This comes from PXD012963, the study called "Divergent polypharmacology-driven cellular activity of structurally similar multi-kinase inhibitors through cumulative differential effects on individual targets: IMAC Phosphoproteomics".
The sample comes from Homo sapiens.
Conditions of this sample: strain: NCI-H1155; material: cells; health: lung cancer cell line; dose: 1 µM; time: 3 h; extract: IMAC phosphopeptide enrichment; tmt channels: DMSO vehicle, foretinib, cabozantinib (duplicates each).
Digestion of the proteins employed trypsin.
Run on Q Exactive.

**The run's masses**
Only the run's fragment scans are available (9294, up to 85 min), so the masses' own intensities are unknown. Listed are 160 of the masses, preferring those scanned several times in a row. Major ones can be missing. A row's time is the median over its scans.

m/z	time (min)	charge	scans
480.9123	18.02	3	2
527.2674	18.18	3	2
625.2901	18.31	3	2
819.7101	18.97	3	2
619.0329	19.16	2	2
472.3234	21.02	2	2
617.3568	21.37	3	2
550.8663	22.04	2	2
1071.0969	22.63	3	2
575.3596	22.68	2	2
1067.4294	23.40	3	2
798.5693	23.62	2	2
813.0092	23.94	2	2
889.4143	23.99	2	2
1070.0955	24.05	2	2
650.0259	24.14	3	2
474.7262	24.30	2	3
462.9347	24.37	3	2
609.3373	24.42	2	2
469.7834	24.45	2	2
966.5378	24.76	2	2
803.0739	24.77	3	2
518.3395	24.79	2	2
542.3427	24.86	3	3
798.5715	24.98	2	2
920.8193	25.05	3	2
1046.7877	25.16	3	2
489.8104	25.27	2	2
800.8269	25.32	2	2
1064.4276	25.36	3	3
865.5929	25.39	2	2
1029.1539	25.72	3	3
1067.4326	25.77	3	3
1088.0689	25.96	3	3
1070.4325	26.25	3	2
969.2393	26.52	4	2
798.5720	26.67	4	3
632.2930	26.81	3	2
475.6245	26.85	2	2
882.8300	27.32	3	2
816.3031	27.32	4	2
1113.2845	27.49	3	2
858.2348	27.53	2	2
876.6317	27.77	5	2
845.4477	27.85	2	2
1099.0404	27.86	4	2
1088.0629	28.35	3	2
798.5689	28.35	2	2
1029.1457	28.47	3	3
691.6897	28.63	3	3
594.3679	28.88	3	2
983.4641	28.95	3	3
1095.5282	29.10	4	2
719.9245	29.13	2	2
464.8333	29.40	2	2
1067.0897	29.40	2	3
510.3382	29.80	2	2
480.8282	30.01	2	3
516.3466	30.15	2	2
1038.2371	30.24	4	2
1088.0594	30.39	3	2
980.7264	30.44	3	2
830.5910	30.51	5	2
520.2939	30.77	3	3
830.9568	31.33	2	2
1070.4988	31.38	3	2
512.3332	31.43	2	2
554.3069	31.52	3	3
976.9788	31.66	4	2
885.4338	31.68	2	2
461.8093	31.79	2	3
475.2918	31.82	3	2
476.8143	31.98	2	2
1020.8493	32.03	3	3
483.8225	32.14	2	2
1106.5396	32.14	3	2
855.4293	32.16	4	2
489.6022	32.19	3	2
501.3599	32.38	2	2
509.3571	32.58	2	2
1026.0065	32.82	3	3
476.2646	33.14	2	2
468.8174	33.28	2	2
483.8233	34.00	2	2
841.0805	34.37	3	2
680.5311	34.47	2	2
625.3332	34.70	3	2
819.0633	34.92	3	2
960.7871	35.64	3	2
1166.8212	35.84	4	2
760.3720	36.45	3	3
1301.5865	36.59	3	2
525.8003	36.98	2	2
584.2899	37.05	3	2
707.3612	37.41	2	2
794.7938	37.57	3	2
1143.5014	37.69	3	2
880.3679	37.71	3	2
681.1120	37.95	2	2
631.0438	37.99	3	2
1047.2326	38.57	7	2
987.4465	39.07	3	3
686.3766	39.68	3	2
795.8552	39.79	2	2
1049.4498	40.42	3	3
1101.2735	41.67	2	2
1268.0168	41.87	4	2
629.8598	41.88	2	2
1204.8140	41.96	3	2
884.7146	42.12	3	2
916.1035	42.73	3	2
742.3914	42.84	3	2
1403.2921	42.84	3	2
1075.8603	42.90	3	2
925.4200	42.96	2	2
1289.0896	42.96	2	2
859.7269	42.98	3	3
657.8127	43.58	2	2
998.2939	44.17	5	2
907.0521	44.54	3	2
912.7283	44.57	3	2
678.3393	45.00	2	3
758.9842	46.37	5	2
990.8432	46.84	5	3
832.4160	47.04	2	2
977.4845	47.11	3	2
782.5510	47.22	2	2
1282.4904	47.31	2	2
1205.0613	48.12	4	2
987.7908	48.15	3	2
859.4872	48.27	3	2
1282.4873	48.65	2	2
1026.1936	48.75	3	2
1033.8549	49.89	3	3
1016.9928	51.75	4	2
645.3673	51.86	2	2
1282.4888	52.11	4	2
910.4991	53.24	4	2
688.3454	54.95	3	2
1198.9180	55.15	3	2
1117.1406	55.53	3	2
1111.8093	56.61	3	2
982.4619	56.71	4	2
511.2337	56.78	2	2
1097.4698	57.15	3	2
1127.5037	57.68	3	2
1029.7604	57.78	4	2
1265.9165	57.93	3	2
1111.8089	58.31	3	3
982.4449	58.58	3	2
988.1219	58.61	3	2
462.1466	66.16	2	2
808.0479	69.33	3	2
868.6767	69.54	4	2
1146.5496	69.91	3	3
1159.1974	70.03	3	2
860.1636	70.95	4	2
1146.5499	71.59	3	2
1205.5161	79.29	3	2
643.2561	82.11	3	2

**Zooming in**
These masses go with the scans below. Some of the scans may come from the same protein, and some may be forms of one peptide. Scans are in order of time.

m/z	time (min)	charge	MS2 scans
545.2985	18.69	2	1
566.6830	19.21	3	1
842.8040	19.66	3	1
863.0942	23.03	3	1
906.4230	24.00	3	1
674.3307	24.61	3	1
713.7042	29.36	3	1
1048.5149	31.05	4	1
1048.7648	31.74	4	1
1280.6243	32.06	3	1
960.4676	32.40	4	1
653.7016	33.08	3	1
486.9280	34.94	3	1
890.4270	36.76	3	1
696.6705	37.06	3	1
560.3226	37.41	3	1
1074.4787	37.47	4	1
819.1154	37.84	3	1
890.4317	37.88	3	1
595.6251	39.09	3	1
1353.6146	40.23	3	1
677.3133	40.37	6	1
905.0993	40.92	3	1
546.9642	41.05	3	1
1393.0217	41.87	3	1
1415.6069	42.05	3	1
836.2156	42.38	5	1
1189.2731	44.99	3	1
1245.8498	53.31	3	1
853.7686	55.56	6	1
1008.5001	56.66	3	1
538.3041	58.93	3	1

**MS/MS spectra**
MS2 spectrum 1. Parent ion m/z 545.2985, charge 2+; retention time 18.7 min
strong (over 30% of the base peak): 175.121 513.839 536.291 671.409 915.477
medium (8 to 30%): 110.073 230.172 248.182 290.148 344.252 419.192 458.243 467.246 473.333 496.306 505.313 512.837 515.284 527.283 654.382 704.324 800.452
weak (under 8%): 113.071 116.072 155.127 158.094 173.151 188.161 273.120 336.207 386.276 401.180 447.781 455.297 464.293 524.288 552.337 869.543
Top candidate: [TMT6plex]-RGLDEDR
ID confidence: 0.85
Not ruled out: something unlisted, 0.15
Protein: Eukaryotic translation initiation factor 3 subunit A (EIF3A, Q14152)
Labelled peaks:
536.291  p-H2O²⁺
175.121  y1
915.477  b6
671.409  b4
230.172  tag ion
290.148  y2
419.192  y3
458.243  b6²⁺
704.324  y6
654.382  b4-NH3
800.452  b5
386.276  b1
336.207  b4²⁺
401.180  y3-H2O
158.094  y1-NH3
273.120  y2-NH3

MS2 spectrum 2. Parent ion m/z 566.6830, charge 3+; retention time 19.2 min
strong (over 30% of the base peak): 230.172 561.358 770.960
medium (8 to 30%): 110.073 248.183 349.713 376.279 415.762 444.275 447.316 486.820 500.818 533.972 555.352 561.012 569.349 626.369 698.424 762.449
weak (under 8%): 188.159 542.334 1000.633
Top candidate: [TMT6plex]-NK[TMT6plex]EGLHNAK[TMT6plex]
ID confidence: 0.99
Protein: Hexokinase-1 (HK1, P19367)
Labelled peaks:
230.172  tag ion
561.358  y3
561.012  p-NH3³⁺
569.349  b6²⁺
626.369  b7²⁺
110.073  H immonium
447.316  y2
376.279  y1
444.275  b4²⁺
349.713  y4²⁺
698.424  y4
500.818  b5²⁺
415.762  b3²⁺
1000.633  b5

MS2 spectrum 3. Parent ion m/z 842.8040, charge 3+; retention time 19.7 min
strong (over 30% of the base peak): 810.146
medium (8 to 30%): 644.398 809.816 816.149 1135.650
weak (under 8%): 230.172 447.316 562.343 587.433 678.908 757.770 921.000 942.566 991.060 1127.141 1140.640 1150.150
Top candidate: [TMT6plex]-K[TMT6plex]PEEES[Phospho]PRK[TMT6plex]DDAK[TMT6plex] with an M+1 precursor
ID confidence: 0.90
Protein: Nuclear autoantigenic sperm protein (NASP, P49321)
Labelled peaks:
810.146  p-H3PO4³⁺ M+1
644.398  y7²⁺
809.816  p-H3PO4³⁺
1140.640  b6-H3PO4
587.433  b1
921.000  y12-H3PO4²⁺
447.316  y2
991.060  b11-H3PO4²⁺
230.172  tag ion
678.908  y8-H3PO4²⁺
562.343  y3
942.566  b4

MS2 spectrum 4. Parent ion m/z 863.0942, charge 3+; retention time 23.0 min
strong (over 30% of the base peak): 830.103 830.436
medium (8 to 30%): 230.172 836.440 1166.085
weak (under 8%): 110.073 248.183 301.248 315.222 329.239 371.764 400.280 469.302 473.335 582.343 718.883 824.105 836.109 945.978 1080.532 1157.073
Top candidate: [TMT6plex]-VAS[Phospho]ETHSEGSEYEELPK[TMT6plex]R with an M+1 precursor
ID confidence: 0.80
Not ruled out: [TMT6plex]-VASETHS[Phospho]EGSEYEELPK[TMT6plex]R with an M+1 precursor, 0.05; something unlisted, 0.15
Positional isomers that this scan does not fully resolve.
Protein: Protein PRRC2B (PRRC2B, Q5JSZ5)
Labelled peaks (best match):
830.436  p-H3PO4³⁺ M+1
830.103  p-H3PO4³⁺
836.440  b6-H3PO4
230.172  tag ion
1080.532  y17-H3PO4²⁺
945.978  y14²⁺
371.764  y4²⁺
329.239  b1
718.883  y10²⁺
110.073  H immonium
469.302  b3-H3PO4
582.343  y7²⁺
400.280  b2
301.248  a1
315.222  y3²⁺

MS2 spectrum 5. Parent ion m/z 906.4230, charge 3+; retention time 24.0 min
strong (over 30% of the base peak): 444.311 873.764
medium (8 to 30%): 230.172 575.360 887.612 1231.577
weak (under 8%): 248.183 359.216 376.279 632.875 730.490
Top candidate: [TMT6plex]-EHC[Carbamidomethyl]DT[Phospho]EGEADDFDPGK[TMT6plex]K[TMT6plex]
ID confidence: 0.90
Protein: Bromodomain-containing protein 9 (BRD9, Q9H8M2)
Labelled peaks:
444.311  y4²⁺
873.764  p-H3PO4³⁺
230.172  tag ion
575.360  y6²⁺
887.612  y4
632.875  y7²⁺
359.216  b1
376.279  y1

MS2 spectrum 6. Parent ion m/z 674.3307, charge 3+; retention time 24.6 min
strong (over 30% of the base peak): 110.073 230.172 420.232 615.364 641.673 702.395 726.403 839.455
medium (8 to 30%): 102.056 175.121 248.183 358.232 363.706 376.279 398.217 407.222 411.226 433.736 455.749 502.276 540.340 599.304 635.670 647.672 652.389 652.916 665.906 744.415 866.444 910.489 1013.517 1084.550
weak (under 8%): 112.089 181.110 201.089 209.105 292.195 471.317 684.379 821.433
Top candidate: [TMT6plex]-QLS[Phospho]ADSAEAHSLNVNR
ID confidence: 0.95
Protein: Serine/threonine-protein kinase SIK3 (SIK3, Q9Y2K2)
Labelled peaks:
702.395  y6
110.073  H immonium
641.673  p-H3PO4³⁺
839.455  y7
420.232  y7²⁺
615.364  y5
230.172  tag ion
726.403  b5-H3PO4
1013.517  b8-H3PO4
1084.550  b9-H3PO4
175.121  y1
910.489  y8
411.226  y7-H2O²⁺
502.276  y4
358.232  b1
540.340  b3-H3PO4
102.056  E immonium
455.749  y8²⁺
599.304  y11²⁺
209.105  int(AH)
471.317  b2
112.089  R-NH3 immonium
684.379  y6-H2O
201.089  int(AE)
181.110  int(AH-CO)

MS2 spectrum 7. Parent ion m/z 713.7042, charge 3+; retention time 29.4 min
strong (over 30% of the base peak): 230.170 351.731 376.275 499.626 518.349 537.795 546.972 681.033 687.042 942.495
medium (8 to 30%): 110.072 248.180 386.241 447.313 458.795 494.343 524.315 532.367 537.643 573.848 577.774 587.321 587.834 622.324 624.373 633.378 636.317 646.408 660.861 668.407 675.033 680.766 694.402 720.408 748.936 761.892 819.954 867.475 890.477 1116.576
Top candidate: [TMT6plex]-K[TMT6plex]DS[Phospho]SSEVFSDAAK[TMT6plex] with an M+1 precursor
ID confidence: 0.80
Not ruled out: [TMT6plex]-K[TMT6plex]DSSS[Phospho]EVFSDAAK[TMT6plex] with an M+1 precursor, 0.10; [TMT6plex]-K[TMT6plex]DSS[Phospho]SEVFSDAAK[TMT6plex] with an M+1 precursor, 0.10
Positional isomers that this scan does not fully resolve.
Protein: Rho GTPase-activating protein 21 (ARHGAP21, Q5T5U3)
Labelled peaks (best match):
376.275  y1
537.795  b6-H3PO4²⁺
230.170  tag ion
518.349  y3
351.731  b2²⁺
720.408  y5
867.475  y6
761.892  b10-H3PO4²⁺
386.241  b3-H3PO4²⁺
447.313  y2
633.378  y4
636.317  b7²⁺
660.861  b8-H3PO4²⁺
577.774  b6-H2O²⁺

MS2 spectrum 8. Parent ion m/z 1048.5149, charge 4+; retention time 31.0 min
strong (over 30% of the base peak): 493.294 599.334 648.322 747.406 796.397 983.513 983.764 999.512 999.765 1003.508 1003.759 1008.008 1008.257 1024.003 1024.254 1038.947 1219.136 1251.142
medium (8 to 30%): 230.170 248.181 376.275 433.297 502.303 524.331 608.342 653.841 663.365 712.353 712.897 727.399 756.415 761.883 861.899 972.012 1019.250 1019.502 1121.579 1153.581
Top candidate: [TMT6plex]-SGK[TMT6plex]QGS[Phospho]PDQVS[Phospho]PVSEM[Oxidation]TSTSLYQDK[TMT6plex]QEGK[TMT6plex]
ID confidence: 0.65
Not ruled out: [TMT6plex]-S[Phospho]GK[TMT6plex]QGSPDQVS[Phospho]PVSEM[Oxidation]TSTSLYQDK[TMT6plex]QEGK[TMT6plex], 0.10; something unlisted, 0.25
Positional isomers that this scan does not fully resolve.
Protein: Microtubule-associated protein 1B (MAP1B, P46821), if the peptide is right
Labelled peaks (best match):
1024.254  p-H3PO4⁴⁺ M+1
1024.003  p-H3PO4⁴⁺
493.294  b6-H3PO4²⁺
796.397  b11-H3PO4²⁺
599.334  b8-H3PO4²⁺
648.322  b8²⁺
524.331  y5²⁺
1153.581  y16²⁺
1121.579  y16-CH4SO²⁺
230.170  tag ion
972.012  y13²⁺
663.365  b9-H3PO4²⁺
376.275  y1
712.897  b10-H3PO4²⁺
727.399  y8²⁺
712.353  b9²⁺
761.883  b10²⁺
433.297  y2

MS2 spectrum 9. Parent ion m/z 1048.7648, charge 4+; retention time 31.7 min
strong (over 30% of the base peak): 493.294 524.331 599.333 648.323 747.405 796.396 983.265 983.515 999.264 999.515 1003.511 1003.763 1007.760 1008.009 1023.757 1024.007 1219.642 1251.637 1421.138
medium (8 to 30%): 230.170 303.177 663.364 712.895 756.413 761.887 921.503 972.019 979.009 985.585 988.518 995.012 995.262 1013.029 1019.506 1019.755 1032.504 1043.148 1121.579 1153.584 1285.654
Top candidate: [TMT6plex]-SGK[TMT6plex]QGS[Phospho]PDQVS[Phospho]PVSEM[Oxidation]TSTSLYQDK[TMT6plex]QEGK[TMT6plex] with an M+1 precursor
ID confidence: 0.70
Not ruled out: [TMT6plex]-S[Phospho]GK[TMT6plex]QGSPDQVS[Phospho]PVSEM[Oxidation]TSTSLYQDK[TMT6plex]QEGK[TMT6plex] with an M+1 precursor, 0.20; something unlisted, 0.10
Positional isomers that this scan does not fully resolve.
Protein: Microtubule-associated protein 1B (MAP1B, P46821)
Labelled peaks (best match):
493.294  b6-H3PO4²⁺
1024.007  p-H3PO4⁴⁺
796.396  b11-H3PO4²⁺
1219.642  y18-CH4SO²⁺
648.323  b8²⁺
1251.637  y18²⁺
599.333  b8-H3PO4²⁺
524.331  y5²⁺
1121.579  y16-CH4SO²⁺
1153.584  y16²⁺
663.364  b9-H3PO4²⁺
921.503  y12²⁺
972.019  y13²⁺
985.585  b6-H3PO4
761.887  b10²⁺
230.170  tag ion
712.895  b10-H3PO4²⁺

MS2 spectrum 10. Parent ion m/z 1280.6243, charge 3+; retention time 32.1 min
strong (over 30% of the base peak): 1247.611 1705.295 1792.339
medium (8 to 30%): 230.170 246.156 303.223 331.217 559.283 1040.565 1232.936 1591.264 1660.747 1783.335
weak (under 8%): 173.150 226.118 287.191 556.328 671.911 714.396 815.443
Top candidate: [TMT6plex]-TPQASTYSYETSDLC[Carbamidomethyl]YTAEK[TMT6plex]K[TMT6plex]S[Phospho]PSEAR with an M+2 precursor
ID confidence: 0.85
Not ruled out: something unlisted, 0.15
Protein: Microtubule-associated protein 1B (MAP1B, P46821)
Labelled peaks:
559.283  y5
331.217  b1
1040.565  y14-H3PO4²⁺
230.170  tag ion
246.156  y2
303.223  a1
1660.747  b13
671.911  y8-H3PO4²⁺
815.443  b6
556.328  b3
714.396  b5

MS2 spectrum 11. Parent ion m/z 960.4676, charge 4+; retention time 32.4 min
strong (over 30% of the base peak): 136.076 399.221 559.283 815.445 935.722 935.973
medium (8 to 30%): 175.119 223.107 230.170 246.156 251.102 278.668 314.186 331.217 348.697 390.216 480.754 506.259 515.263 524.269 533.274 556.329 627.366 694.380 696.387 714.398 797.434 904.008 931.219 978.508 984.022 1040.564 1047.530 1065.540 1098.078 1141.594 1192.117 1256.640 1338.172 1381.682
Top candidate: [TMT6plex]-TPQASTYSYETSDLC[Carbamidomethyl]YTAEK[TMT6plex]K[TMT6plex]S[Phospho]PSEAR with an M+1 precursor
ID confidence: 0.90
Not ruled out: [TMT6plex]-TPQASTYSYETSDLC[Carbamidomethyl]YT[Phospho]AEK[TMT6plex]K[TMT6plex]SPSEAR with an M+1 precursor, 0.10
Positional isomers that this scan does not fully resolve.
Protein: Microtubule-associated protein 1B (MAP1B, P46821)
Labelled peaks (best match):
136.076  Y immonium
559.283  y5
935.722  p-H3PO4⁴⁺
935.973  p-H3PO4⁴⁺ M+1
815.445  b6
331.217  b1
1192.117  y17-H3PO4²⁺
246.156  y2
627.366  b4
556.329  b3
1141.594  y16-H3PO4²⁺
714.398  b5
797.434  b6-H2O
1256.640  y18-H3PO4²⁺
1381.682  y20-H3PO4²⁺
984.022  y13-H3PO4²⁺
1040.564  y14-H3PO4²⁺
1065.540  b8
978.508  b7
1047.530  b8-H2O
1338.172  y19-H3PO4²⁺
230.170  tag ion
1098.078  y15-H3PO4²⁺
223.107  y4-NH3²⁺
251.102  int(YS)
904.008  y12-H3PO4²⁺
175.119  y1
696.387  b5-H2O

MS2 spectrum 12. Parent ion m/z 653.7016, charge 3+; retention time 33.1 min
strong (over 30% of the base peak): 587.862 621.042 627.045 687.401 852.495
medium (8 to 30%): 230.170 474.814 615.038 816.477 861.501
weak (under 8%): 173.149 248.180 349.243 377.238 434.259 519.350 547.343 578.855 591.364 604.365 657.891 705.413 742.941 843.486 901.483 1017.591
Top candidate: [TMT6plex]-FGLGT[Phospho]PEK[TMT6plex]NTK[TMT6plex]
ID confidence: 0.99
Protein: F-actin-uncapping protein LRRC16A (CARMIL1, Q5VZK9)
Labelled peaks:
621.042  p-H3PO4³⁺
587.862  y6²⁺
687.401  b5-H3PO4
230.170  tag ion
474.814  y4²⁺
742.941  y10-H3PO4²⁺
547.343  b3
657.891  y8-H3PO4²⁺
377.238  b1
434.259  b2
578.855  y6-H2O²⁺
604.365  b4
591.364  y3
349.243  a1
519.350  a3

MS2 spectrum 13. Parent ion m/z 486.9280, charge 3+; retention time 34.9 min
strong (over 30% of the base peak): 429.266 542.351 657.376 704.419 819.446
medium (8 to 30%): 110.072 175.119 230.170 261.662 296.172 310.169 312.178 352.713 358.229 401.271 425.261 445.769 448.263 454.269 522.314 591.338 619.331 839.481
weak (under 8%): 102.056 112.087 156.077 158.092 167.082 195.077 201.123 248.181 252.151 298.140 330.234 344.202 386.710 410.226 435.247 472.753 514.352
Top candidate: [TMT6plex]-GAALDLS[Phospho]PLHR
ID confidence: 0.99
Protein: Receptor for retinol uptake STRA6 (STRA6, Q9BX79)
Labelled peaks:
429.266  b3
657.376  b5
704.419  y6-H3PO4
542.351  b4
819.446  y7-H3PO4
175.119  y1
358.229  b2
522.314  y4
454.269  p-H3PO4³⁺
425.261  y3
312.178  y2
296.172  y5-H3PO4²⁺
401.271  a3
110.072  H immonium
261.662  y4²⁺
352.713  y6-H3PO4²⁺
591.338  y5-H3PO4
839.481  b7-H3PO4
230.170  tag ion
330.234  a2
514.352  a4
410.226  y7-H3PO4²⁺
112.087  R-NH3 immonium
158.092  y1-NH3

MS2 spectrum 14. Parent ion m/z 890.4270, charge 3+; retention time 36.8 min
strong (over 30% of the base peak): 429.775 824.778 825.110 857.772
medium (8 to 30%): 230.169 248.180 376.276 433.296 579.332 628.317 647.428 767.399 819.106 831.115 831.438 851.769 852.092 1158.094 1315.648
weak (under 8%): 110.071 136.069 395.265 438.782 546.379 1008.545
Top candidate: [TMT6plex]-TTK[TMT6plex]S[Phospho]PSDSGYS[Phospho]YETIGK[TMT6plex] with an M+1 precursor
ID confidence: 0.60
Not ruled out: [TMT6plex]-TTK[TMT6plex]S[Phospho]PSDS[Phospho]GYSYETIGK[TMT6plex] with an M+1 precursor, 0.15; [TMT6plex]-TTK[TMT6plex]S[Phospho]PSDSGY[Phospho]SYETIGK[TMT6plex] with an M+1 precursor, 0.05; something unlisted, 0.20
Positional isomers that this scan does not fully resolve.
Protein: Microtubule-associated protein 1B (MAP1B, P46821), if the peptide is right
Labelled peaks (best match):
429.775  b4-H3PO4²⁺
230.169  tag ion
579.332  b7-H3PO4²⁺
433.296  y2
647.428  y4
376.276  y1
628.317  b7²⁺
546.379  y3
395.265  b3²⁺
1008.545  y7-H3PO4

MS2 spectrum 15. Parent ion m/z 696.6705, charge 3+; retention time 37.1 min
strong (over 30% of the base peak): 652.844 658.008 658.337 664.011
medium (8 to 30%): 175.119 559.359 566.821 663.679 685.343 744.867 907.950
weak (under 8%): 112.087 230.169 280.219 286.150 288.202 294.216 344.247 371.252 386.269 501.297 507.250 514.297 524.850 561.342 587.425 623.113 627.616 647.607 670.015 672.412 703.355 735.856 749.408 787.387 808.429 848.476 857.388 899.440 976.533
Top candidate: [TMT6plex]-RDS[Phospho]DGDRQVWFLQR with an M+1 precursor
ID confidence: 0.99
Protein: von Willebrand factor A domain-containing protein 5B2 (VWA5B2, Q8N398)
Labelled peaks:
664.011  p-H3PO4³⁺ M+1
652.844  y10²⁺
566.821  y8²⁺
744.867  y12-H3PO4²⁺
663.679  p-H3PO4³⁺
175.119  y1
907.950  b13-H3PO4²⁺
685.343  b4-H3PO4
501.297  b2
230.169  tag ion
749.408  y5
976.533  y7
787.387  b11-H3PO4²⁺
857.388  b6-H3PO4
848.476  y6
507.250  b7-H3PO4²⁺
386.269  b1
112.087  R-NH3 immonium
286.150  y2-NH3

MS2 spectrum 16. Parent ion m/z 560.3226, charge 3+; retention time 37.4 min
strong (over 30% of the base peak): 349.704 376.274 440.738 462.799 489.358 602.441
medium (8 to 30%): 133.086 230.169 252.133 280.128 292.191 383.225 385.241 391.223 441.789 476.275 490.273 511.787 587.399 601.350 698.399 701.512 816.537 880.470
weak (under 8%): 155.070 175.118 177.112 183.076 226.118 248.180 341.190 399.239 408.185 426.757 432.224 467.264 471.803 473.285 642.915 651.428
Top candidate: [Acetyl]-GT[Phospho]PQK[TMT6plex]DVIIK[TMT6plex]
ID confidence: 0.99
Protein: Geranylgeranyl transferase type-2 subunit beta (RABGGTB, P53611)
Labelled peaks:
440.738  b6-H3PO4²⁺
489.358  y2
602.441  y3
376.274  y1
230.169  tag ion
383.225  b5-H3PO4²⁺
490.273  b7-H3PO4²⁺
587.399  y6²⁺
280.128  b3-H3PO4
698.399  int(PQK[TMT6plex]D)
816.537  y5
880.470  b6-H3PO4
701.512  y4
601.350  int(QK[TMT6plex]D)
226.118  int(PQ)
408.185  b4-H3PO4
651.428  y7²⁺
183.076  b2-H3PO4
642.915  y7-NH3²⁺

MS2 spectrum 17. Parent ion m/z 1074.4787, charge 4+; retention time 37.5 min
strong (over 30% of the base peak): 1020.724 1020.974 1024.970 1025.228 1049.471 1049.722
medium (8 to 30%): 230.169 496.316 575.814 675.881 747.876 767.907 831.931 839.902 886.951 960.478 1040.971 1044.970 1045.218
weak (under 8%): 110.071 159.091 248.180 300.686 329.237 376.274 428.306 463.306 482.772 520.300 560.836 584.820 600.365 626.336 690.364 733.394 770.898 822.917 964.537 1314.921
Top candidate: [TMT6plex]-RSTGVSFWTQDS[Phospho]DEN[Deamidated]EQEQQS[Phospho]DTEEGSNK[TMT6plex]K[TMT6plex]
ID confidence: 0.45
Not ruled out: [TMT6plex]-RSTGVSFWTQDS[Phospho]DENEQEQQS[Phospho]DTEEGSNK[TMT6plex]K[TMT6plex] with an M+1 precursor, 0.15; [TMT6plex]-RSTGVSFWTQDS[Phospho]DENEQ[Deamidated]EQQS[Phospho]DTEEGSNK[TMT6plex]K[TMT6plex], 0.15; [TMT6plex]-RSTGVSFWTQDS[Phospho]DENEQEQ[Deamidated]QS[Phospho]DTEEGSNK[TMT6plex]K[TMT6plex], 0.10; something unlisted, 0.15
The 1 Da shift has two readings: isotope or deamidation.
Protein: Protein phosphatase 1 regulatory subunit 12A (PPP1R12A, O14974), if the peptide is right
Labelled peaks (best match):
747.876  b11²⁺
839.902  b13-H3PO4²⁺
675.881  y8²⁺
831.931  y11-H3PO4²⁺
496.316  y5²⁺
230.169  tag ion
960.478  y13-H3PO4²⁺
767.907  y10-H3PO4²⁺
575.814  b8²⁺
626.336  b9²⁺
733.394  y9²⁺
376.274  y1
964.537  b7
690.364  b10²⁺
482.772  b7²⁺
560.836  y6²⁺
159.091  W immonium

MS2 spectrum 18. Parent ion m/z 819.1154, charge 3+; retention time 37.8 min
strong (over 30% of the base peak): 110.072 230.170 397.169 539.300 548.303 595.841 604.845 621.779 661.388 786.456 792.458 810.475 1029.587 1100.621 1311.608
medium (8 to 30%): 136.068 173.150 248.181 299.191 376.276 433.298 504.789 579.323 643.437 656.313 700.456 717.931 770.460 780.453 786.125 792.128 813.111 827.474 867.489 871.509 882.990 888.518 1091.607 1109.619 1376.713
Top candidate: [TMT6plex]-S[Phospho]PQVK[TMT6plex]PASTMGMGPLGK[TMT6plex] with an M+2 precursor
ID confidence: 0.80
Not ruled out: something unlisted, 0.20
Protein: Treacle protein (TCOF1, Q13428), if the peptide is right
Labelled peaks:
230.170  tag ion
397.169  b1
700.456  y5
376.276  y1
433.298  y2
643.437  y4
888.518  y7
579.323  b6-H2O²⁺

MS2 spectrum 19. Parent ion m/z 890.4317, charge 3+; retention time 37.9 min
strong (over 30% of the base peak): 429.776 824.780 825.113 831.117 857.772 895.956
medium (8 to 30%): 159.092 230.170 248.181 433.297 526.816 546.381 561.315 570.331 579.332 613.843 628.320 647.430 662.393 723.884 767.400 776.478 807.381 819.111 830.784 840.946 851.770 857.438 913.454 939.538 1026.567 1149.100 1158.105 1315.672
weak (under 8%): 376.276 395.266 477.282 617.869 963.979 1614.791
Top candidate: [TMT6plex]-TTK[TMT6plex]S[Phospho]PSDS[Phospho]GYSYETIGK[TMT6plex] with an M+1 precursor
ID confidence: 0.90
Not ruled out: [TMT6plex]-TTK[TMT6plex]S[Phospho]PSDSGYS[Phospho]YETIGK[TMT6plex] with an M+1 precursor, 0.05
Positional isomers that this scan does not fully resolve.
Protein: Microtubule-associated protein 1B (MAP1B, P46821)
Labelled peaks (best match):
429.776  b4-H3PO4²⁺
857.772  p-H3PO4³⁺ M+1
433.297  y2
579.332  b7-H3PO4²⁺
647.430  y4
230.170  tag ion
857.438  p-H3PO4³⁺
628.320  b7²⁺
546.381  y3
1026.567  y7
776.478  y5
939.538  y6
1315.672  y10-H3PO4
1614.791  y13-H3PO4
395.266  b3²⁺
376.276  y1

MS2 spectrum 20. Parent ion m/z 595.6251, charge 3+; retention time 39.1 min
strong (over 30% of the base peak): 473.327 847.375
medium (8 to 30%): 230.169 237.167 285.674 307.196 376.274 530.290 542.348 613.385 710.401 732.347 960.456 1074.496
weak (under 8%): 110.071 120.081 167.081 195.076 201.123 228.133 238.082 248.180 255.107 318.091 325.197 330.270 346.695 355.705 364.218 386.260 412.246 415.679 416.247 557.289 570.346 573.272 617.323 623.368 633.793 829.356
Top candidate: [TMT6plex]-WNSDDLNAS[Phospho]PK[TMT6plex]
ID confidence: 0.99
Protein: TELO2-interacting protein 1 homolog (TTI1, O43156)
Labelled peaks:
847.375  b5
473.327  y2
376.274  y1
230.169  tag ion
613.385  y4-H3PO4
732.347  b4
960.456  b6
237.167  y2²⁺
307.196  y4-H3PO4²⁺
542.348  y3-H3PO4
530.290  b2
1074.496  b7
416.247  b1
617.323  b3
364.218  y5-H3PO4²⁺
318.091  int(SDD)
228.133  int(LN)

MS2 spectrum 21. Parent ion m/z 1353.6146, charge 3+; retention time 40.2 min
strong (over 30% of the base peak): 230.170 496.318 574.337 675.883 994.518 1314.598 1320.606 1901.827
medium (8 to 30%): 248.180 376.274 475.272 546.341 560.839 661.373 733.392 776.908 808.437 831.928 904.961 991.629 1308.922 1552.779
Top candidate: [TMT6plex]-STGVSFWTQDS[Phospho]DENEQEQQSDTEEGSNK[TMT6plex]K[TMT6plex] with an M+1 precursor
ID confidence: 0.25
Not ruled out: [TMT6plex]-STGVSFWT[Phospho]QDSDENEQEQQSDTEEGSNK[TMT6plex]K[TMT6plex] with an M+1 precursor, 0.20; [TMT6plex]-STGVSFWTQDSDENEQEQQS[Phospho]DTEEGSNK[TMT6plex]K[TMT6plex] with an M+1 precursor, 0.15; [TMT6plex]-STGVSFWT[Phospho]QDSDEN[Deamidated]EQEQQSDTEEGSNK[TMT6plex]K[TMT6plex], 0.10; something unlisted, 0.30
Protein: Protein phosphatase 1 regulatory subunit 12A (PPP1R12A, O14974), if the peptide is right
Labelled peaks (best match):
1320.606  p-H3PO4³⁺
675.883  y8²⁺
230.170  tag ion
496.318  y5²⁺
574.337  b4
994.518  b7
808.437  b6
661.373  b5
991.629  y5
776.908  y10²⁺
376.274  y1
560.839  y6²⁺
733.392  y9²⁺
904.961  y12²⁺
831.928  y11-H2O²⁺
475.272  b3
546.341  a4

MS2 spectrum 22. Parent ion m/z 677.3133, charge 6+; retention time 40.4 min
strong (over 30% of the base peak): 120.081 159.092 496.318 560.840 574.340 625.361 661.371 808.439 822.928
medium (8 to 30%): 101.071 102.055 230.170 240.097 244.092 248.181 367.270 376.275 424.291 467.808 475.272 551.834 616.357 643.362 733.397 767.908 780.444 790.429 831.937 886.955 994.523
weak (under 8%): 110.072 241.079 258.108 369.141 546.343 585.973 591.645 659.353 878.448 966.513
Top candidate: [TMT6plex]-STGVSFWTQDSDENEQEQQS[Phospho]DTEEGSNK[TMT6plex]K[TMT6plex] with an M+1 precursor
ID confidence: 0.85
Not ruled out: [TMT6plex]-STGVSFWTQDSDENEQEQQSDTEEGS[Phospho]NK[TMT6plex]K[TMT6plex] with an M+1 precursor, 0.05
Positional isomers that this scan does not fully resolve.
Protein: Protein phosphatase 1 regulatory subunit 12A (PPP1R12A, O14974)
Labelled peaks (best match):
496.318  y5²⁺
560.840  y6²⁺
808.439  b6
159.092  W immonium
661.371  b5
625.361  y7²⁺
120.081  F immonium
574.340  b4
643.362  b5-H2O
831.937  y11-H3PO4²⁺
475.272  b3
467.808  y4²⁺
767.908  y10-H3PO4²⁺
102.055  E immonium
376.275  y1
790.429  b6-H2O
230.170  tag ion
551.834  y6-H2O²⁺
994.523  b7
616.357  y7-H2O²⁺
240.097  int(EQ-H2O)
733.397  y9²⁺
424.291  y3²⁺
780.444  a6
367.270  y2²⁺
101.071  Q immonium
244.092  int(QD)
546.343  a4
258.108  int(EQ)

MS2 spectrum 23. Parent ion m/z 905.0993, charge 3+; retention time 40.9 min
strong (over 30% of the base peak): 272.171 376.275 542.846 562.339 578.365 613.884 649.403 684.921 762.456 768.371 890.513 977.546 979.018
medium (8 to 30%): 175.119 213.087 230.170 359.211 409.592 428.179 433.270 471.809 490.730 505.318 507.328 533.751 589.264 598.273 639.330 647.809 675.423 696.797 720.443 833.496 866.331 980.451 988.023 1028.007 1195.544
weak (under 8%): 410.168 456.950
Top candidate: [TMT6plex]-EGPGS[Phospho]EPDSQVDGGLSGASLGEK[TMT6plex] with an M+2 precursor
ID confidence: 0.98
Protein: Protein PRRC2B (PRRC2B, Q5JSZ5)
Labelled peaks:
562.339  y3
768.371  b6-H3PO4
762.456  y5
977.546  y8
376.275  y1
890.513  y7
675.423  y4
230.170  tag ion
505.318  y2
980.451  b8-H3PO4
639.330  b5-H3PO4
833.496  y6
1195.544  b10-H3PO4
428.179  int(PDSQ)
213.087  int(PD)
359.211  b1

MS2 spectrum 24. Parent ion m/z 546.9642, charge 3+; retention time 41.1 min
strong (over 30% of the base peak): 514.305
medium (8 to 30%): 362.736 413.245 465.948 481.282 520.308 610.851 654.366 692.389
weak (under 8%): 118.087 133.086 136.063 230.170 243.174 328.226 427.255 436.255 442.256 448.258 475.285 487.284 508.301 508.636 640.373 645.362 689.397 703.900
Top candidate: [TMT6plex]-VRLGS[Phospho]EIRDSVV
ID confidence: 0.85
Not ruled out: [TMT6plex]-VRLGSEIRDS[Phospho]VV, 0.10
Positional isomers that this scan does not fully resolve.
Protein: Semaphorin-4B (SEMA4B, Q9NPR2)
Labelled peaks (best match):
514.305  p-H3PO4³⁺
362.736  b5-H3PO4²⁺
610.851  b8²⁺
427.255  b6-H3PO4²⁺
118.087  y1
243.174  b2²⁺
328.226  b4²⁺
230.170  tag ion

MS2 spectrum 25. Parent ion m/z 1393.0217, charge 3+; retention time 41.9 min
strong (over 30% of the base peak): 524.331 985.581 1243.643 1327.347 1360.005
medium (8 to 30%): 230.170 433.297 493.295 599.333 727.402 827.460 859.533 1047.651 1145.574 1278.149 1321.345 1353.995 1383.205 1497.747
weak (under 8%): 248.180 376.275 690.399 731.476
Top candidate: [TMT6plex]-SGK[TMT6plex]QGS[Phospho]PDQVS[Phospho]PVSEMTSTSLYQDK[TMT6plex]QEGK[TMT6plex] with an M+2 precursor
ID confidence: 0.85
Not ruled out: something unlisted, 0.15
Protein: Microtubule-associated protein 1B (MAP1B, P46821)
Labelled peaks:
1243.643  y18²⁺
985.581  b6-H3PO4
524.331  y5²⁺
1497.747  y23-H3PO4²⁺
230.170  tag ion
1145.574  y16²⁺
1047.651  y5
433.297  y2
1278.149  y19-H3PO4²⁺
493.295  b6-H3PO4²⁺
859.533  b4
827.460  y10²⁺
599.333  b8-H3PO4²⁺
727.402  y8²⁺
690.399  y4
731.476  b3
376.275  y1

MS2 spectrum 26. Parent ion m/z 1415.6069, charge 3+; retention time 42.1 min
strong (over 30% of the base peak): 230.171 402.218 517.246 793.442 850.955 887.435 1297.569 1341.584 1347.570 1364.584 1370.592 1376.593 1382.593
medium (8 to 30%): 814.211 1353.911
Top candidate: none found

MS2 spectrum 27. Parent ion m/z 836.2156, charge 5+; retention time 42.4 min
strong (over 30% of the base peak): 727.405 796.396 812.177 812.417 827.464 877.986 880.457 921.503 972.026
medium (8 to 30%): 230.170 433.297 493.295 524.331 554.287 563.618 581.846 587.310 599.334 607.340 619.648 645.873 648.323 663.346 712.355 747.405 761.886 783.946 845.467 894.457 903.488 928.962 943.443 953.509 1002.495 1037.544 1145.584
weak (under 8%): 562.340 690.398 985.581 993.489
Top candidate: [TMT6plex]-SGK[TMT6plex]QGS[Phospho]PDQVS[Phospho]PVSEMTSTSLYQDK[TMT6plex]QEGK[TMT6plex] with an M+2 precursor
ID confidence: 0.75
Not ruled out: [TMT6plex]-S[Phospho]GK[TMT6plex]QGSPDQVS[Phospho]PVSEMTSTSLYQDK[TMT6plex]QEGK[TMT6plex] with an M+2 precursor, 0.20
Positional isomers that this scan does not fully resolve.
Protein: Microtubule-associated protein 1B (MAP1B, P46821)
Labelled peaks (best match):
727.405  y8²⁺
796.396  b11-H3PO4²⁺
921.503  y12²⁺
827.464  y10²⁺
972.026  y13²⁺
877.986  y11²⁺
783.946  y9²⁺
524.331  y5²⁺
761.886  b10²⁺
493.295  b6-H3PO4²⁺
645.873  y7²⁺
712.355  b9²⁺
1145.584  y16²⁺
894.457  b13-H3PO4²⁺
648.323  b8²⁺
1037.544  y14²⁺
433.297  y2
581.846  y6²⁺
1002.495  b15-H3PO4²⁺
943.443  b13²⁺
599.334  b8-H3PO4²⁺
230.170  tag ion
985.581  b6-H3PO4
690.398  y4
562.340  y3

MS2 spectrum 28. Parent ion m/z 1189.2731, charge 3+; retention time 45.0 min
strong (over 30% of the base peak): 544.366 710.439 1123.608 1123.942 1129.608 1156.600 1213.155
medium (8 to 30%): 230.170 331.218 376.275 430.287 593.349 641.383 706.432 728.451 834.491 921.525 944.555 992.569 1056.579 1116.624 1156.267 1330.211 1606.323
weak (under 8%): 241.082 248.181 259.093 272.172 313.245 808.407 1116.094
Top candidate: [TMT6plex]-TVYLQSALSSSTSAEK[TMT6plex]FPS[Phospho]PHPS[Phospho]PAK[TMT6plex] with an M+1 precursor
ID confidence: 0.75
Not ruled out: something unlisted, 0.25
Protein: Etoposide-induced protein 2.4 homolog (EI24, O14681), if the peptide is right
Labelled peaks:
1156.600  p-H3PO4³⁺ M+1
710.439  y5-H3PO4
544.366  y3
1213.155  b19-H3PO4²⁺
230.170  tag ion
1056.579  b16²⁺
1330.211  b21-H3PO4²⁺
1156.267  p-H3PO4³⁺
944.555  y7-H3PO4
593.349  b3
706.432  b4
376.275  y1
430.287  b2
834.491  b5
992.569  b7
331.218  b1
921.525  b6
808.407  y5

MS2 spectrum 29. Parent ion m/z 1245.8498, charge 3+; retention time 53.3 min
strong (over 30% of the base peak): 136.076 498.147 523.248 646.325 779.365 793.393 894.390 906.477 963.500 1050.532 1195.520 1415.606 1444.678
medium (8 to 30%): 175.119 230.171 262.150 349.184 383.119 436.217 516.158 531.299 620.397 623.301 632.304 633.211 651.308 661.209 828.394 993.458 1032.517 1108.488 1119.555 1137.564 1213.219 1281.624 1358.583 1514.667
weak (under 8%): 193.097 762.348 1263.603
Top candidate: [TMT6plex]-ATEDFLGSSSGYSS[Phospho]EDDYVGYSDVDQQSSSSR with an M+1 precursor
ID confidence: 0.70
Not ruled out: [TMT6plex]-ATEDFLGSSSGYS[Phospho]SEDDYVGYSDVDQQSSSSR with an M+1 precursor, 0.25
Positional isomers that this scan does not fully resolve.
Protein: SUN domain-containing protein 2 (SUN2, Q9UH99)
Labelled peaks (best match):
1415.606  y13
906.477  b6
894.390  y8
1195.520  y11
793.393  b5
646.325  b4
779.365  y7
1444.678  b12
136.076  Y immonium
523.248  y5
963.500  b7
1050.532  b8
1108.488  y10
993.458  y9
651.308  y6
1281.624  b11
436.217  y4
1514.667  y14
1137.564  b9
349.184  y3
1358.583  y12
230.171  tag ion
1119.555  b9-H2O
262.150  y2
175.119  y1
531.299  b3
1032.517  b8-H2O
1263.603  b11-H2O

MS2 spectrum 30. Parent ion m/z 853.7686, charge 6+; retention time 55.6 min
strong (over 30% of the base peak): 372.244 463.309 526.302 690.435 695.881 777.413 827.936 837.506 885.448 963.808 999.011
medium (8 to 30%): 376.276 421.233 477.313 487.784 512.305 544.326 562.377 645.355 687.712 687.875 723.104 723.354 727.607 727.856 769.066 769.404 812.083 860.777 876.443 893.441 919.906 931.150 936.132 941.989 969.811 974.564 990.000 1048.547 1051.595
Top candidate: [TMT6plex]-SK[TMT6plex]S[Phospho]PLPPEEEAK[TMT6plex]DEEEDQTLVNLDTYTSDLHFQVSK[TMT6plex] with an M+2 precursor
ID confidence: 0.75
Not ruled out: [TMT6plex]-S[Phospho]K[TMT6plex]SPLPPEEEAK[TMT6plex]DEEEDQTLVNLDTYTSDLHFQVSK[TMT6plex] with an M+2 precursor, 0.20
Positional isomers that this scan does not fully resolve.
Protein: Heterogeneous nuclear ribonucleoprotein U-like protein 2 (HNRNPUL2, Q1KMD3)
Labelled peaks (best match):
526.302  b5²⁺
885.448  y13²⁺
372.244  b3-H3PO4²⁺
827.936  y12²⁺
695.881  y10²⁺
837.506  y5
777.413  y11²⁺
463.309  y2
999.011  y15²⁺
690.435  y4
893.441  b17³⁺
941.989  y14²⁺
562.377  y3
936.132  b18³⁺
974.564  y6
876.443  y13-H2O²⁺
990.000  y15-H2O²⁺
769.404  b14³⁺ M+1
477.313  b5-H3PO4²⁺
969.811  b19³⁺
812.083  b15³⁺
487.784  y6²⁺
645.355  y9²⁺
687.712  b12³⁺
1048.547  y16²⁺
1051.595  b5
687.875  b8²⁺
544.326  y7²⁺
421.233  b3²⁺
769.066  b14³⁺
376.276  y1

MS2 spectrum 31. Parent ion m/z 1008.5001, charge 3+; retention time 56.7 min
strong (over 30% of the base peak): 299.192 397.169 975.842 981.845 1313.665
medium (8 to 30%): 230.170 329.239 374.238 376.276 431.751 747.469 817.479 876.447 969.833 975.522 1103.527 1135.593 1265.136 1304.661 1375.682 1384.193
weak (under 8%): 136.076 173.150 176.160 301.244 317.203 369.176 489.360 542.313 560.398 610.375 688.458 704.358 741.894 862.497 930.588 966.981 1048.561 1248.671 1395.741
Top candidate: [TMT6plex]-S[Phospho]PPLIGSESAYESFLSADDK[TMT6plex]ASGR with an M+1 precursor
ID confidence: 0.99
Protein: Microtubule-associated protein 1B (MAP1B, P46821)
Labelled peaks:
1313.665  y23²⁺
397.169  b1
374.238  y5²⁺
230.170  tag ion
431.751  y6²⁺
1265.136  y22²⁺
1103.527  y19²⁺
1304.661  y23-H2O²⁺
1135.593  y9
747.469  y5
741.894  y12²⁺
862.497  y6
1248.671  y10
704.358  b4
966.981  y16²⁺
136.076  Y immonium
369.176  a1
1048.561  y8
1395.741  y11

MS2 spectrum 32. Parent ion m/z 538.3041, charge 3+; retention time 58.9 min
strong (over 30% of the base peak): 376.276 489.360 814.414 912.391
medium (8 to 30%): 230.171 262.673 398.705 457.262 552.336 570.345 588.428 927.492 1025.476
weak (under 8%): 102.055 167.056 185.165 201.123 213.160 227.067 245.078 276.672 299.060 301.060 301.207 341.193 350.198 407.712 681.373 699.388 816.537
Top candidate: [TMT6plex]-ASS[Phospho]LEDLVLK[TMT6plex]
ID confidence: 0.55
Not ruled out: [TMT6plex]-AS[Phospho]SLEDLVLK[TMT6plex], 0.40
Positional isomers that this scan does not fully resolve.
Protein: Superkiller complex protein 2 (SKIC2, Q15477)
Labelled peaks (best match):
489.360  y2
376.276  y1
912.391  b6
814.414  b6-H3PO4
588.428  y3
570.345  b4-H3PO4
457.262  b3-H3PO4
927.492  b7-H3PO4
1025.476  b7
230.171  tag ion
102.055  E immonium
185.165  int(LV-CO)
699.388  b5-H3PO4
301.207  b1
816.537  y5
245.078  int(ED)
227.067  int(ED-H2O)
213.160  int(LV)

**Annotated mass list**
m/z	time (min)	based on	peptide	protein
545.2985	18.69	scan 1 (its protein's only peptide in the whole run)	[TMT6plex]-RGLDEDR	EIF3A (rests on one peptide)
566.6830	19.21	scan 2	[TMT6plex]-NK[TMT6plex]EGLHNAK[TMT6plex]	HK1
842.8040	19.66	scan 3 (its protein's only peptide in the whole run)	[TMT6plex]-K[TMT6plex]PEEES[Phospho]PRK[TMT6plex]DDAK[TMT6plex] with an M+1 precursor	NASP (rests on one peptide)
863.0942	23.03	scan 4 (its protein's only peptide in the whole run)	[TMT6plex]-VAS[Phospho]ETHSEGSEYEELPK[TMT6plex]R with an M+1 precursor (site uncertain)	PRRC2B (rests on one peptide)
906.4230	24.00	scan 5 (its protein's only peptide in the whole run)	[TMT6plex]-EHC[Carbamidomethyl]DT[Phospho]EGEADDFDPGK[TMT6plex]K[TMT6plex]	BRD9 (rests on one peptide)
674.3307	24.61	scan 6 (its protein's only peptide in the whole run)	[TMT6plex]-QLS[Phospho]ADSAEAHSLNVNR	SIK3 (rests on one peptide)
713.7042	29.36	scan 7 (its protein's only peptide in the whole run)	[TMT6plex]-K[TMT6plex]DS[Phospho]SSEVFSDAAK[TMT6plex] with an M+1 precursor (site uncertain)	ARHGAP21 (rests on one peptide)
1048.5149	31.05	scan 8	[TMT6plex]-SGK[TMT6plex]QGS[Phospho]PDQVS[Phospho]PVSEM[Oxidation]TSTSLYQDK[TMT6plex]QEGK[TMT6plex] (uncertain)	MAP1B, if the peptide is right
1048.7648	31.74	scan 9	[TMT6plex]-SGK[TMT6plex]QGS[Phospho]PDQVS[Phospho]PVSEM[Oxidation]TSTSLYQDK[TMT6plex]QEGK[TMT6plex] with an M+1 precursor (site uncertain)	MAP1B
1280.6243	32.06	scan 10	[TMT6plex]-TPQASTYSYETSDLC[Carbamidomethyl]YTAEK[TMT6plex]K[TMT6plex]S[Phospho]PSEAR with an M+2 precursor	MAP1B
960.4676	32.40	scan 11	[TMT6plex]-TPQASTYSYETSDLC[Carbamidomethyl]YTAEK[TMT6plex]K[TMT6plex]S[Phospho]PSEAR with an M+1 precursor (site uncertain)	MAP1B
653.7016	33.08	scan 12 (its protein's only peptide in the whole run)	[TMT6plex]-FGLGT[Phospho]PEK[TMT6plex]NTK[TMT6plex]	CARMIL1 (rests on one peptide)
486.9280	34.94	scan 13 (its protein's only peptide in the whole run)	[TMT6plex]-GAALDLS[Phospho]PLHR	STRA6 (rests on one peptide)
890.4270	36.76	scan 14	[TMT6plex]-TTK[TMT6plex]S[Phospho]PSDSGYS[Phospho]YETIGK[TMT6plex] with an M+1 precursor (uncertain)	MAP1B, if the peptide is right
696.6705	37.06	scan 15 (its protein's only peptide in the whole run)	[TMT6plex]-RDS[Phospho]DGDRQVWFLQR with an M+1 precursor	VWA5B2 (rests on one peptide)
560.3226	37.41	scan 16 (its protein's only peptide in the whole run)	[Acetyl]-GT[Phospho]PQK[TMT6plex]DVIIK[TMT6plex]	RABGGTB (rests on one peptide)
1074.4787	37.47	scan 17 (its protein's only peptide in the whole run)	[TMT6plex]-RSTGVSFWTQDS[Phospho]DEN[Deamidated]EQEQQS[Phospho]DTEEGSNK[TMT6plex]K[TMT6plex] (only a guess)	PPP1R12A, if the peptide is right (rests on one peptide)
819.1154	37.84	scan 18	[TMT6plex]-S[Phospho]PQVK[TMT6plex]PASTMGMGPLGK[TMT6plex] with an M+2 precursor (uncertain)	TCOF1, if the peptide is right
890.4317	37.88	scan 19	[TMT6plex]-TTK[TMT6plex]S[Phospho]PSDS[Phospho]GYSYETIGK[TMT6plex] with an M+1 precursor (site uncertain)	MAP1B
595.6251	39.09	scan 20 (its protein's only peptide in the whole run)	[TMT6plex]-WNSDDLNAS[Phospho]PK[TMT6plex]	TTI1 (rests on one peptide)
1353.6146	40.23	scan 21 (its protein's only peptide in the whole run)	[TMT6plex]-STGVSFWTQDS[Phospho]DENEQEQQSDTEEGSNK[TMT6plex]K[TMT6plex] with an M+1 precursor (only a guess)	PPP1R12A, if the peptide is right (rests on one peptide)
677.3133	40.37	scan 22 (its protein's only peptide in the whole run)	[TMT6plex]-STGVSFWTQDSDENEQEQQS[Phospho]DTEEGSNK[TMT6plex]K[TMT6plex] with an M+1 precursor (site uncertain)	PPP1R12A (rests on one peptide)
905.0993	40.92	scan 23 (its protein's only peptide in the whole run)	[TMT6plex]-EGPGS[Phospho]EPDSQVDGGLSGASLGEK[TMT6plex] with an M+2 precursor	PRRC2B (rests on one peptide)
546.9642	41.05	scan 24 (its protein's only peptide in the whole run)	[TMT6plex]-VRLGS[Phospho]EIRDSVV (site uncertain)	SEMA4B (rests on one peptide)
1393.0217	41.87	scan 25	[TMT6plex]-SGK[TMT6plex]QGS[Phospho]PDQVS[Phospho]PVSEMTSTSLYQDK[TMT6plex]QEGK[TMT6plex] with an M+2 precursor	MAP1B
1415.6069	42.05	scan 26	no label	-
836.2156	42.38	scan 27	[TMT6plex]-SGK[TMT6plex]QGS[Phospho]PDQVS[Phospho]PVSEMTSTSLYQDK[TMT6plex]QEGK[TMT6plex] with an M+2 precursor (site uncertain)	MAP1B
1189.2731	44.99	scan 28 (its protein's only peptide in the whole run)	[TMT6plex]-TVYLQSALSSSTSAEK[TMT6plex]FPS[Phospho]PHPS[Phospho]PAK[TMT6plex] with an M+1 precursor (uncertain)	EI24, if the peptide is right (rests on one peptide)
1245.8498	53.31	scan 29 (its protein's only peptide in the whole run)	[TMT6plex]-ATEDFLGSSSGYSS[Phospho]EDDYVGYSDVDQQSSSSR with an M+1 precursor (site uncertain)	SUN2 (rests on one peptide)
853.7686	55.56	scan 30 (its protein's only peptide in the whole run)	[TMT6plex]-SK[TMT6plex]S[Phospho]PLPPEEEAK[TMT6plex]DEEEDQTLVNLDTYTSDLHFQVSK[TMT6plex] with an M+2 precursor (site uncertain)	HNRNPUL2 (rests on one peptide)
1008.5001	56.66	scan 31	[TMT6plex]-S[Phospho]PPLIGSESAYESFLSADDK[TMT6plex]ASGR with an M+1 precursor	MAP1B
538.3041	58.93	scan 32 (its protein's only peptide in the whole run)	[TMT6plex]-ASS[Phospho]LEDLVLK[TMT6plex] (site uncertain)	SKIC2 (rests on one peptide)

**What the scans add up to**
- Scans 4 and 23: 2 peptides of Protein PRRC2B (PRRC2B, Q5JSZ5). These scans cover residues 1130-1147 and 1391-1413 of its 2229 residues.
- Scans 9, 10, 11, 19, 25, 27 and 31: 4 peptides of Microtubule-associated protein 1B (MAP1B, P46821). These scans cover residues 1400-1423, 1433-1461, 1912-1928 and 2051-2077 of its 2468 residues. Scans 8 and 14 may belong here too.